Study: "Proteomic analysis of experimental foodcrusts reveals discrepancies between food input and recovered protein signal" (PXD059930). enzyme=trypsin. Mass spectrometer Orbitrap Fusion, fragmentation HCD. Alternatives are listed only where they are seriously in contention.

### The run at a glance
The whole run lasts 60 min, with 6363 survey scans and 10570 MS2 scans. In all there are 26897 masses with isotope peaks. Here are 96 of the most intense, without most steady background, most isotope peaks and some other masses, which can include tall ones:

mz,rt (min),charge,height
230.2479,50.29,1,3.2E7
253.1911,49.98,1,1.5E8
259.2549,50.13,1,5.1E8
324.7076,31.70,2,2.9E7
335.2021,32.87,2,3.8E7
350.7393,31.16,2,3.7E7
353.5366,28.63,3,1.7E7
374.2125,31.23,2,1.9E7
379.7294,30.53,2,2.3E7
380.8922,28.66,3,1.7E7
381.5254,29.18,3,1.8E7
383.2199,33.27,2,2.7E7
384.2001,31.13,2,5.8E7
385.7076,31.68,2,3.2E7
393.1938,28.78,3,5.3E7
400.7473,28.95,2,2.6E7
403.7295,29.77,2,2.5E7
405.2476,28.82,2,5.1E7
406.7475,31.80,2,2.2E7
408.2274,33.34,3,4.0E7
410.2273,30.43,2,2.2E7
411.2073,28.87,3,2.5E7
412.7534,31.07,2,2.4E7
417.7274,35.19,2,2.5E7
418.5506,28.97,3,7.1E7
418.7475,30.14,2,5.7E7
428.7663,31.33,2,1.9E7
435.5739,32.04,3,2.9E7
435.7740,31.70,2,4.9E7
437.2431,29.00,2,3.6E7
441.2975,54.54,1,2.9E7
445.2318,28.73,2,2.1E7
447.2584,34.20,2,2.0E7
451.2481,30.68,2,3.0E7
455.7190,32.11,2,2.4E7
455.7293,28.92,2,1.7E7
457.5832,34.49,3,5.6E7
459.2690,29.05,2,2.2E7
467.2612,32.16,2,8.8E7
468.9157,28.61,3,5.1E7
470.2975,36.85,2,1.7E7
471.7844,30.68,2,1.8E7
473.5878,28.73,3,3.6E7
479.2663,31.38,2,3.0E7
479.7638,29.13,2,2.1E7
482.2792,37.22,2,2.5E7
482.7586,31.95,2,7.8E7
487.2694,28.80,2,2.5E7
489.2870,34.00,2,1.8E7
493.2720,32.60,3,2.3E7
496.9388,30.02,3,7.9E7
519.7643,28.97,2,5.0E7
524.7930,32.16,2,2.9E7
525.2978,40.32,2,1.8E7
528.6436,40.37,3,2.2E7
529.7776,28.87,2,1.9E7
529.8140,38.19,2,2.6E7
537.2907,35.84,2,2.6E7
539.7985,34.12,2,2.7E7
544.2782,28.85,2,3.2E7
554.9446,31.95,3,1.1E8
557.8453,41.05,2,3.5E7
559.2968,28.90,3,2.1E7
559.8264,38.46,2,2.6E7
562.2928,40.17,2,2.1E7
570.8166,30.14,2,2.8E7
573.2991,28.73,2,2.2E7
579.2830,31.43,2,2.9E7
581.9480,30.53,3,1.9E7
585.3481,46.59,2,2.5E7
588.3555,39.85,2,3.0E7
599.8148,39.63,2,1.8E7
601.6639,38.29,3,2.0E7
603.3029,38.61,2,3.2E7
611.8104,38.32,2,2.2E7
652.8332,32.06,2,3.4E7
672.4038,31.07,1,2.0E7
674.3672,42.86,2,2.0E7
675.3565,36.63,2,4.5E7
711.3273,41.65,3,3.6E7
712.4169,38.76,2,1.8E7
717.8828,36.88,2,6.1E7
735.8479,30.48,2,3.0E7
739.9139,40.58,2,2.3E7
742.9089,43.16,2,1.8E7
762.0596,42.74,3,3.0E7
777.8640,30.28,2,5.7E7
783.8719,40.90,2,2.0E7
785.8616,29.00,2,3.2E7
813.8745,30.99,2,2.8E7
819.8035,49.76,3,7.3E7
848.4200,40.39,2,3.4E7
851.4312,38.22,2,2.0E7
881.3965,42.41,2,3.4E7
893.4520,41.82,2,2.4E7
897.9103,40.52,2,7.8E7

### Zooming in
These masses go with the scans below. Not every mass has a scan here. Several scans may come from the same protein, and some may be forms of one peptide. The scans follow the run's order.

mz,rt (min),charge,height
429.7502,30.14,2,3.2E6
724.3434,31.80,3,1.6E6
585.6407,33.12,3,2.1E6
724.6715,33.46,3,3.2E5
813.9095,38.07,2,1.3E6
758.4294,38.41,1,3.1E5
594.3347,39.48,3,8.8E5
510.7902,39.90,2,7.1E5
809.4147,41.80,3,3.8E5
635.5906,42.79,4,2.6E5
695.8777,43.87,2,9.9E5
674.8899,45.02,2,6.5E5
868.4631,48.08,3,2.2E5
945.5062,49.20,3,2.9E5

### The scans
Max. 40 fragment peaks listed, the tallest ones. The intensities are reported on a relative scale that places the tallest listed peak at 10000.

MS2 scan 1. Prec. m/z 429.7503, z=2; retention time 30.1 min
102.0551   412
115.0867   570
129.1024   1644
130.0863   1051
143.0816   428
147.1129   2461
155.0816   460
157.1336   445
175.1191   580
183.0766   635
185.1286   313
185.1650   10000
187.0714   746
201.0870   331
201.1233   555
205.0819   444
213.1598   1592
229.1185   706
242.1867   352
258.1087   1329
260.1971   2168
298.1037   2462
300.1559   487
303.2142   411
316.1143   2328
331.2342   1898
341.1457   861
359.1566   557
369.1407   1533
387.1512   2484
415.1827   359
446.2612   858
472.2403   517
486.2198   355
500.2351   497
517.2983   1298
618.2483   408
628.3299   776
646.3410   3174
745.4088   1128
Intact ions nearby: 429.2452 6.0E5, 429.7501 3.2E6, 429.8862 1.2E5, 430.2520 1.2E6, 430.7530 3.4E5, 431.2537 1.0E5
Proposed peptide: LVEADALK (99%)
Annotated peaks: 102.0551 is imm(E) | 129.1024 is y1-H2O | 130.0863 is y1-NH3 | 147.1129 is y1 | 157.1336 is internal AL-CO | 183.0766 is internal EA-H2O | 185.1286 is internal AL | 185.1650 is a2 | 187.0714 is internal AD | 201.0870 is internal EA | 201.1233 is internal VE-CO | 213.1598 is b2 | 229.1185 is internal VE | 242.1867 is y2-H2O | 258.1087 is internal ADA | 260.1971 is y2 | 298.1037 is internal EAD-H2O | 300.1559 is internal VEA | 316.1143 is internal EAD | 331.2342 is y3 | 387.1512 is internal EADA | 415.1827 is internal VEAD | 446.2612 is y4 | 517.2983 is y5 | 628.3299 is y6-H2O | 646.3410 is y6 | 745.4088 is y7

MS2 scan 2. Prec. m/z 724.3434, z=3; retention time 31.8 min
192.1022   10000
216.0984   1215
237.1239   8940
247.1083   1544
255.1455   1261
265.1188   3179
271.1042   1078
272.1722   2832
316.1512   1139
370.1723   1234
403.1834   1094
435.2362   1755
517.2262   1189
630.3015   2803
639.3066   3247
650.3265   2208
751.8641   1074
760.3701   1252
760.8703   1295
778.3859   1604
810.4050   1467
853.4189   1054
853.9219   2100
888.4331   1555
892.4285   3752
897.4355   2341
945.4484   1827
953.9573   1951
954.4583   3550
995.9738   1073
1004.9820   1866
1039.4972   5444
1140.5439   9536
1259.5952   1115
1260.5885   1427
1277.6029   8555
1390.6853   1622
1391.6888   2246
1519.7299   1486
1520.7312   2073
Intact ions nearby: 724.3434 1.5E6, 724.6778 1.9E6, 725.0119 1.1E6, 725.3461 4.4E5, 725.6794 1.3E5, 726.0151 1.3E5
Proposed peptide: YTNSSVEIHTFNQSQYPR (99%)
Annotated peaks: 216.0984 is internal TN | 237.1239 is a2 | 247.1083 is b2-H2O | 255.1455 is y2-NH3 | 265.1188 is b2 | 272.1722 is y2 | 316.1512 is internal SVE | 403.1834 is internal SSVE | 435.2362 is y3 | 630.3015 is y10-H2O++ | 639.3066 is y10++ | 650.3265 is y5 | 760.3701 is y12++ | 760.8703 is y12++ 13C | 778.3859 is y6 | 853.4189 is y14++ | 853.9219 is y14++ 13C | 892.4285 is y7 | 945.4484 is y16-NH3++ | 953.9573 is y16++ | 954.4583 is y16++ 13C | 995.9738 is y17-NH3++ | 1039.4972 is y8 | 1140.5439 is y9 | 1259.5952 is y10-H2O | 1260.5885 is y10-NH3 | 1277.6029 is y10 | 1390.6853 is y11 | 1391.6888 is y11 13C | 1519.7299 is y12 | 1520.7312 is y12 13C

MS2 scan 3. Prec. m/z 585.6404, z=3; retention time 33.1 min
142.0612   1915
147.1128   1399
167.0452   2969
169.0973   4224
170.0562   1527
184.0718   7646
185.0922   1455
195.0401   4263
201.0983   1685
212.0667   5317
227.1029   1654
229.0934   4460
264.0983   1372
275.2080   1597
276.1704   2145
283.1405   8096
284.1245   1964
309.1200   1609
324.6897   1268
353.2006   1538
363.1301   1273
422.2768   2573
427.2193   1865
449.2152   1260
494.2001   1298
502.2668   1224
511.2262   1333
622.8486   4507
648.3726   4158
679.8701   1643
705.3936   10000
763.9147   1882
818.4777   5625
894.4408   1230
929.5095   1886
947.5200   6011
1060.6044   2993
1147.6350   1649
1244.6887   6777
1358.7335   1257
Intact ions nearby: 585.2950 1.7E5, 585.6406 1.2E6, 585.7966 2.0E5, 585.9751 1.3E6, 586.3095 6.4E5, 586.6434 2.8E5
Proposed peptide: NNPANPSIELGPEFKK (99%)
Annotated peaks: 147.1128 is y1 | 169.0973 is internal PA | 185.0922 is internal PS | 201.0983 is a2 | 212.0667 is b2-NH3 | 227.1029 is internal PE | 229.0934 is b2 | 275.2080 is y2 | 276.1704 is internal FK | 283.1405 is internal NPA | 284.1245 is internal GPE | 309.1200 is b3-NH3 | 324.6897 is y5++ | 353.2006 is y6++ | 422.2768 is y3 | 427.2193 is internal PSIE | 494.2001 is b5-NH3 | 502.2668 is internal PEFK | 511.2262 is b5 | 622.8486 is y11++ | 648.3726 is y5 | 679.8701 is y12++ | 705.3936 is y6 | 763.9147 is y14++ | 818.4777 is y7 | 929.5095 is y8-H2O | 947.5200 is y8 | 1060.6044 is y9 | 1147.6350 is y10 | 1244.6887 is y11 | 1358.7335 is y12

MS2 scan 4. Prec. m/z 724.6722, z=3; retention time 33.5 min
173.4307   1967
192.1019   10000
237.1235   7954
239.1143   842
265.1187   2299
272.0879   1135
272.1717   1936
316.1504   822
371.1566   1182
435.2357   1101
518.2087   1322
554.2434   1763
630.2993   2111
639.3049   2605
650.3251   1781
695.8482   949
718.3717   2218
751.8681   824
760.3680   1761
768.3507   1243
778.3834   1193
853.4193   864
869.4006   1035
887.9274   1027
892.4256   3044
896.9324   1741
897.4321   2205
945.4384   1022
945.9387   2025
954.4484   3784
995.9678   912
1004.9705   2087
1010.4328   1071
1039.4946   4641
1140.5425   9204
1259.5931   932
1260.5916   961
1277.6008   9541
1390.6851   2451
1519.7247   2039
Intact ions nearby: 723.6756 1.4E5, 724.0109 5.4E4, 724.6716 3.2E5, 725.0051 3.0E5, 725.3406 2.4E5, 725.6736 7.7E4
Against scan 2, the neutral mass is about 0.99 Da heavier. Recurring here: that scan's y8, y9, y10, y10++, y11, y12, y12++ and y14++. Shifted by that mass, divided by the ion's charge: scan 2's y16++ to 954.4484.
Proposed peptide: YTN[+0.9840]SSVEIHTFNQSQYPR (98%)
Annotated peaks: 237.1235 is a2 | 239.1143 is internal HT | 265.1187 is b2 | 272.1717 is y2 | 316.1504 is internal SVE | 435.2357 is y3 | 630.2993 is y10-H2O++ | 639.3049 is y10++ | 650.3251 is y5 | 695.8482 is y11++ | 760.3680 is y12++ | 778.3834 is y6 | 853.4193 is y14++ | 887.9274 is y15-H2O++ | 892.4256 is y7 | 896.9324 is y15++ | 897.4321 is y15++ 13C | 945.4384 is y16-H2O++ | 945.9387 is y16-NH3++ | 954.4484 is y16++ | 995.9678 is y17-H2O++ | 1004.9705 is y17++ | 1039.4946 is y8 | 1140.5425 is y9 | 1259.5931 is y10-H2O | 1260.5916 is y10-H2O 13C | 1277.6008 is y10 | 1390.6851 is y11 | 1519.7247 is y12

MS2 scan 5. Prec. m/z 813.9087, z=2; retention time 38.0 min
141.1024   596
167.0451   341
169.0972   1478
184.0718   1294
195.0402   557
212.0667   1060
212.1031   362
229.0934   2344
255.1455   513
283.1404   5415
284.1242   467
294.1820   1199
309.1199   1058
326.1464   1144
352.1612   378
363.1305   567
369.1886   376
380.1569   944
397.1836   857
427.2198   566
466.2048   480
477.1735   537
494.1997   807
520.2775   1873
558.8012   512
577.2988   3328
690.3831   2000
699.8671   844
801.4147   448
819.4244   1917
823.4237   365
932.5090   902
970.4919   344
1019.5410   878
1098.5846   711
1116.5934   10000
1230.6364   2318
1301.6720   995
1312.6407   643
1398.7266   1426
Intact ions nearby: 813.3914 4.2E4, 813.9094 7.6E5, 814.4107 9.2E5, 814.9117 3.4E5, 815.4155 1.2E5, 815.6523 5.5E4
Compared with scan 3, the neutral mass is about 128.10 Da lighter. The peaks in common include scan 3's b2. Moved by the same mass: scan 3's y3 to 294.1820 (y2 here), y5 to 520.2775 (y4 here), y6 to 577.2988 (y5 here), y7 to 690.3831 (y6 here), y8 to 819.4244 (y7 here).
Proposed peptide: NNPANPSIELGPEFK (99%)
Annotated peaks: 141.1024 is internal PA-CO | 169.0972 is internal PA | 212.0667 is b2-NH3 | 212.1031 is internal NP | 229.0934 is b2 | 283.1404 is internal NPA | 284.1242 is internal GPE | 294.1820 is y2 | 309.1199 is b3-NH3 | 326.1464 is b3 | 369.1886 is a4 | 380.1569 is b4-NH3 | 397.1836 is b4 | 427.2198 is internal PSIE | 494.1997 is b5-NH3 | 520.2775 is y4 | 558.8012 is y10++ | 577.2988 is y5 | 690.3831 is y6 | 699.8671 is y13++ | 801.4147 is y7-H2O | 819.4244 is y7 | 932.5090 is y8 | 1019.5410 is y9 | 1098.5846 is y10-H2O | 1116.5934 is y10 | 1230.6364 is y11 | 1301.6720 is y12 | 1398.7266 is y13

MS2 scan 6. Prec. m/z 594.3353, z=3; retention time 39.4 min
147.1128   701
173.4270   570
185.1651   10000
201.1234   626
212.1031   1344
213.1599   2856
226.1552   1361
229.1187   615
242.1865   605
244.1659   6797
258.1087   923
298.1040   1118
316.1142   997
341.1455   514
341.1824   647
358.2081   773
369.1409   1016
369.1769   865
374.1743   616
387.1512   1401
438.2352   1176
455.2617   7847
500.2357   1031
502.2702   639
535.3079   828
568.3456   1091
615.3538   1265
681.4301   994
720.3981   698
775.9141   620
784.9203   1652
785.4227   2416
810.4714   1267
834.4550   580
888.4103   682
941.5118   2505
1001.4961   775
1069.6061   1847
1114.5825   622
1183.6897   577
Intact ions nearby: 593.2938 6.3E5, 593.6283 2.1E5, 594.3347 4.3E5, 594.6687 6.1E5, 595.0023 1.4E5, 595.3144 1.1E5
Proposed peptide: LVEADALKMEIIPNPK (99%)
Annotated peaks: 147.1128 is y1 | 185.1651 is a2 | 201.1234 is internal VE-CO | 212.1031 is internal PN | 213.1599 is b2 | 226.1552 is y2-H2O | 229.1187 is internal VE | 242.1865 is internal LK | 244.1659 is y2 | 258.1087 is internal ADA | 298.1040 is internal EAD-H2O | 316.1142 is internal EAD | 341.1824 is y3-NH3 | 358.2081 is y3 | 374.1743 is internal MEI | 387.1512 is internal EADA | 438.2352 is y4-NH3 | 455.2617 is y4 | 502.2702 is internal LKME | 535.3079 is y9++ | 568.3456 is y5 | 681.4301 is y6 | 720.3981 is y13++ | 775.9141 is y14-H2O++ | 784.9203 is y14++ | 785.4227 is y14++ 13C | 810.4714 is y7 | 834.4550 is y15++ | 941.5118 is y8 | 1069.6061 is y9

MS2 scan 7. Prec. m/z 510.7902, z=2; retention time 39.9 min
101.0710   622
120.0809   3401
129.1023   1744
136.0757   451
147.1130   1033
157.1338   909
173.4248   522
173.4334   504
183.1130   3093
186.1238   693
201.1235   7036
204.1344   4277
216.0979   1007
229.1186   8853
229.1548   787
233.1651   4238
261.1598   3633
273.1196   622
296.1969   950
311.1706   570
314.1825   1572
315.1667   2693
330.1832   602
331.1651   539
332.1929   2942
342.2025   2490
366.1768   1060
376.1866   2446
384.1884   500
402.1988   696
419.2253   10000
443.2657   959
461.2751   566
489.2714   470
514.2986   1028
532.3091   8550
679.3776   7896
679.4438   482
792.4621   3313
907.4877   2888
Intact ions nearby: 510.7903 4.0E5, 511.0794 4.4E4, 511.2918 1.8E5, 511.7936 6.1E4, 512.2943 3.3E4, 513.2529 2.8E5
Proposed peptide: LDLFLSQGK (99%)
Annotated peaks: 101.0710 is imm(Q) | 120.0809 is imm(F) | 129.1023 is y1-H2O | 147.1130 is y1 | 186.1238 is y2-H2O | 201.1235 is a2 | 204.1344 is y2 | 216.0979 is internal SQ | 229.1186 is b2 | 233.1651 is internal LF-CO | 261.1598 is internal LF | 273.1196 is internal SQG | 314.1825 is y3-H2O | 315.1667 is y3-NH3 | 332.1929 is y3 | 342.2025 is b3 | 376.1866 is internal DLF | 402.1988 is y4-NH3 | 419.2253 is y4 | 461.2751 is a4 | 489.2714 is b4 | 514.2986 is y5-H2O | 532.3091 is y5 | 679.3776 is y6 | 792.4621 is y7 | 907.4877 is y8

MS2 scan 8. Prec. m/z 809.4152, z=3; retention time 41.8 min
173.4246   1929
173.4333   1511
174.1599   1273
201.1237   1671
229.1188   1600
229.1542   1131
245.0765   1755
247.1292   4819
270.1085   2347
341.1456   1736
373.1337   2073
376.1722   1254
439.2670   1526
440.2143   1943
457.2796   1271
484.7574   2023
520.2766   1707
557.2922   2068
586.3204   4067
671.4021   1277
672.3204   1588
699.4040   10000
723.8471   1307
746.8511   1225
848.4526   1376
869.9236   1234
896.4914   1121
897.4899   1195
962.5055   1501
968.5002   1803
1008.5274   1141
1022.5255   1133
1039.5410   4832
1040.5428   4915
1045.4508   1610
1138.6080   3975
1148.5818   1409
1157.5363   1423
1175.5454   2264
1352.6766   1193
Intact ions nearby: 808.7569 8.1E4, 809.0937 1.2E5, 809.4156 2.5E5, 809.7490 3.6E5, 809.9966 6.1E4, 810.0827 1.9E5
Proposed peptide: SGAKLEIPDGAVIADKEIN[+0.9840]GAEDL (90%)
Annotated peaks: 229.1188 is y2-H2O | 245.0765 is internal ED | 247.1292 is y2 | 270.1085 is internal PDG | 341.1456 is internal PDGA | 373.1337 is internal N[+0.9840]GAE | 376.1722 is y3 | 439.2670 is b5-H2O | 440.2143 is internal PDGAV | 457.2796 is b5 | 484.7574 is b10++ | 520.2766 is b11++ | 586.3204 is b6 | 699.4040 is b7 | 968.5002 is b10 | 1022.5255 is b11-NH3 | 1039.5410 is b11 | 1040.5428 is b11 13C | 1138.6080 is b12 | 1157.5363 is y11-H2O | 1175.5454 is y11

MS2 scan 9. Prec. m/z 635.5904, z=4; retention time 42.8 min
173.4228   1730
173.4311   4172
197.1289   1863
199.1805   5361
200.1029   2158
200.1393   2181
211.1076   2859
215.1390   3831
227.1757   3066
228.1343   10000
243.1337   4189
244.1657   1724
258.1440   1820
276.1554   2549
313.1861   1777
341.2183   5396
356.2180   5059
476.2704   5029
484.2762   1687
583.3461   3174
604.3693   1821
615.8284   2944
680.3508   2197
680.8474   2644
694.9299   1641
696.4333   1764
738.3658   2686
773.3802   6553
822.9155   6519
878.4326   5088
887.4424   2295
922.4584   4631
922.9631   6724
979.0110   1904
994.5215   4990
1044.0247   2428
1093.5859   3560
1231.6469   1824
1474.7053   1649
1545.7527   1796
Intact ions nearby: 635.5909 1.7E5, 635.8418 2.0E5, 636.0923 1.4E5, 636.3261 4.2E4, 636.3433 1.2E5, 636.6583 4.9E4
Proposed peptide: VQLLEIAQVADEHVNEFKSIEK (99%)
Annotated peaks: 199.1805 is internal LL-CO | 200.1029 is internal AQ | 200.1393 is a2 | 211.1076 is b2-NH3 | 215.1390 is internal LE-CO | 227.1757 is internal LL | 228.1343 is b2 | 243.1337 is internal LE | 258.1440 is y2-H2O | 276.1554 is y2 | 313.1861 is internal IAQ | 341.2183 is b3 | 356.2180 is internal LLE | 476.2704 is y4 | 484.2762 is internal QLLE | 583.3461 is b5 | 604.3693 is y5 | 615.8284 is y10++ | 680.3508 is y11++ | 680.8474 is y11++ 13C | 696.4333 is b6 | 773.3802 is y13++ | 822.9155 is y14++ | 878.4326 is y15-NH3++ | 922.4584 is y16++ | 922.9631 is y16++ 13C | 979.0110 is y17++ | 994.5215 is y8 | 1093.5859 is y9 | 1474.7053 is y12 | 1545.7527 is y13

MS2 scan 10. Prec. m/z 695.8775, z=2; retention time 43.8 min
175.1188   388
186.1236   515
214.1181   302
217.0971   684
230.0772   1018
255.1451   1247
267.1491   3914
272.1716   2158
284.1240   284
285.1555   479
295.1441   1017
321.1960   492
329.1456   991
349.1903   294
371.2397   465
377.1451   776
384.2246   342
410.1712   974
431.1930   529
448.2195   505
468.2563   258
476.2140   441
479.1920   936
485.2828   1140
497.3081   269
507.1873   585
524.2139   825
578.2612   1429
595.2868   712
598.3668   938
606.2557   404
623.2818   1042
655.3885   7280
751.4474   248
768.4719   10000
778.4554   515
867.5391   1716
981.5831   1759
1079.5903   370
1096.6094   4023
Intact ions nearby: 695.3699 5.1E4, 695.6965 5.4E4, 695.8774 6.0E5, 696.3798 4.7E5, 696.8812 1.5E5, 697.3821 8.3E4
Proposed peptide: FFDNVIGINVPR (99%)
Annotated peaks: 175.1188 is y1 | 186.1236 is internal NV-CO | 214.1181 is internal NV | 230.0772 is internal DN | 255.1451 is y2-NH3 | 267.1491 is a2 | 272.1716 is y2 | 285.1555 is internal GIN | 295.1441 is b2 | 329.1456 is internal DNV | 371.2397 is y3 | 377.1451 is internal FDN | 384.2246 is internal NVIG | 410.1712 is b3 | 468.2563 is y4-NH3 | 476.2140 is internal FDNV | 485.2828 is y4 | 507.1873 is b4-NH3 | 524.2139 is b4 | 595.2868 is a5 | 598.3668 is y5 | 606.2557 is b5-NH3 | 623.2818 is b5 | 655.3885 is y6 | 751.4474 is y7-NH3 | 768.4719 is y7 | 867.5391 is y8 | 981.5831 is y9 | 1079.5903 is y10-NH3 | 1096.6094 is y10

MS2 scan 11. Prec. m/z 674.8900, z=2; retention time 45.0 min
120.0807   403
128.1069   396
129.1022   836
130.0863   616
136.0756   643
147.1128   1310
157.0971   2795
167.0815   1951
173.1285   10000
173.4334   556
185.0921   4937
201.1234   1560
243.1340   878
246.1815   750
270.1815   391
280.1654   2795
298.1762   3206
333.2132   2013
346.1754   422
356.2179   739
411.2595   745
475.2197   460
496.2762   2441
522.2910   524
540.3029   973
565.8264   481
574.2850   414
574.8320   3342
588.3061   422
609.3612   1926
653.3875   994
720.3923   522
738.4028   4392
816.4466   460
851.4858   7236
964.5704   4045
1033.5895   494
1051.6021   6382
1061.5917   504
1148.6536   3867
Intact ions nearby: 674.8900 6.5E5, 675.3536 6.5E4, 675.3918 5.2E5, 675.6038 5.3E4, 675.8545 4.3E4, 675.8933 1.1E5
Proposed peptide: SIPSIIELYSVK (99%)
Annotated peaks: 129.1022 is y1-H2O | 130.0863 is y1-NH3 | 136.0756 is imm(Y) | 147.1128 is y1 | 157.0971 is internal PS-CO | 167.0815 is internal PS-H2O | 173.1285 is a2 | 185.0921 is internal PS | 201.1234 is b2 | 243.1340 is internal IE | 246.1815 is y2 | 270.1815 is a3 | 280.1654 is b3-H2O | 298.1762 is b3 | 333.2132 is y3 | 356.2179 is internal IIE | 411.2595 is internal IPSI | 496.2762 is y4 | 540.3029 is internal PSIIE | 565.8264 is y10-H2O++ | 574.8320 is y10++ | 609.3612 is y5 | 653.3875 is internal PSIIEL | 720.3923 is y6-H2O | 738.4028 is y6 | 851.4858 is y7 | 964.5704 is y8 | 1033.5895 is y9-H2O | 1051.6021 is y9 | 1148.6536 is y10

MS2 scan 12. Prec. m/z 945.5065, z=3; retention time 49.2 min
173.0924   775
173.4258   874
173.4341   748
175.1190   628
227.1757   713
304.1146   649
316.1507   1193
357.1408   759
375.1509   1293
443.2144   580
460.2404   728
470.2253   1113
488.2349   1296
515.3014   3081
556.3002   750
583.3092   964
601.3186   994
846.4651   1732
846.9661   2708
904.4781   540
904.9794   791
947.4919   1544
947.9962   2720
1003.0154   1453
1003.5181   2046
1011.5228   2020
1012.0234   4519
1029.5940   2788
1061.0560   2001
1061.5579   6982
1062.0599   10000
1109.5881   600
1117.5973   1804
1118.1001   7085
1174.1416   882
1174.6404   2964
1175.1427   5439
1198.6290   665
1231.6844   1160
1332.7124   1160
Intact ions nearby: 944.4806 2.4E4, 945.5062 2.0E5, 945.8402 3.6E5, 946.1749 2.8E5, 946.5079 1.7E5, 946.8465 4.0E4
Proposed peptide: ATSDLLLVQSDLYTVADGFVIRNPAR (90%)
Annotated peaks: 173.0924 is b2 | 175.1190 is y1 | 304.1146 is internal TSD | 316.1507 is internal SDL | 357.1408 is b4-H2O | 375.1509 is b4 | 460.2404 is a5 | 470.2253 is b5-H2O | 488.2349 is b5 | 515.3014 is y9++ | 583.3092 is b6-H2O | 601.3186 is b6 | 846.4651 is y15++ | 846.9661 is y15++ 13C | 947.4919 is y17++ | 947.9962 is y17++ 13C | 1003.0154 is y18-NH3++ | 1003.5181 is y18-NH3++ 13C | 1011.5228 is y18++ | 1012.0234 is y18++ 13C | 1029.5940 is y9 | 1061.0560 is y19++ | 1117.5973 is y20++ | 1174.1416 is y21++ | 1198.6290 is y11-NH3

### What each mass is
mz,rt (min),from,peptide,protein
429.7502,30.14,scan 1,LVEADALK,UTP--glucose-1-phosphate uridylyltransferase (A0A0J8BDJ4)
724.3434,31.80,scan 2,YTNSSVEIHTFNQSQYPR,UTP--glucose-1-phosphate uridylyltransferase (A0A0J8BDJ4)
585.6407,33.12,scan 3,NNPANPSIELGPEFKK,UTP--glucose-1-phosphate uridylyltransferase (A0A0J8BDJ4)
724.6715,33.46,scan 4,YTN[+0.9840]SSVEIHTFNQSQYPR,UTP--glucose-1-phosphate uridylyltransferase (A0A0J8BDJ4)
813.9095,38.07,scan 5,NNPANPSIELGPEFK,UTP--glucose-1-phosphate uridylyltransferase (A0A0J8BDJ4)
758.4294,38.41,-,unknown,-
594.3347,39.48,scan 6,LVEADALKMEIIPNPK,UTP--glucose-1-phosphate uridylyltransferase (A0A0J8BDJ4)
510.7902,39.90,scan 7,LDLFLSQGK,UTP--glucose-1-phosphate uridylyltransferase (A0A0J8BDJ4)
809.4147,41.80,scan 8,SGAKLEIPDGAVIADKEIN[+0.9840]GAEDL,UTP--glucose-1-phosphate uridylyltransferase (A0A0J8BDJ4)
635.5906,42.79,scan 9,VQLLEIAQVADEHVNEFKSIEK,UTP--glucose-1-phosphate uridylyltransferase (A0A0J8BDJ4)
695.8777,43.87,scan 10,FFDNVIGINVPR,UTP--glucose-1-phosphate uridylyltransferase (A0A0J8BDJ4)
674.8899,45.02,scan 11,SIPSIIELYSVK,UTP--glucose-1-phosphate uridylyltransferase (A0A0J8BDJ4)
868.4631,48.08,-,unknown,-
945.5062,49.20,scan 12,ATSDLLLVQSDLYTVADGFVIRNPAR,UTP--glucose-1-phosphate uridylyltransferase (A0A0J8BDJ4)

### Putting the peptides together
- Scans 1, 2, 3, 4, 5, 6, 7, 8, 9, 10, 11 and 12: 11 peptides of UTP--glucose-1-phosphate uridylyltransferase (BVRB_4g096640, A0A0J8BDJ4). These scans cover residues 157-174, 212-220, 274-295, 314-329, 349-360, 368-409, 419-430 and 453-476 of its 476 residues.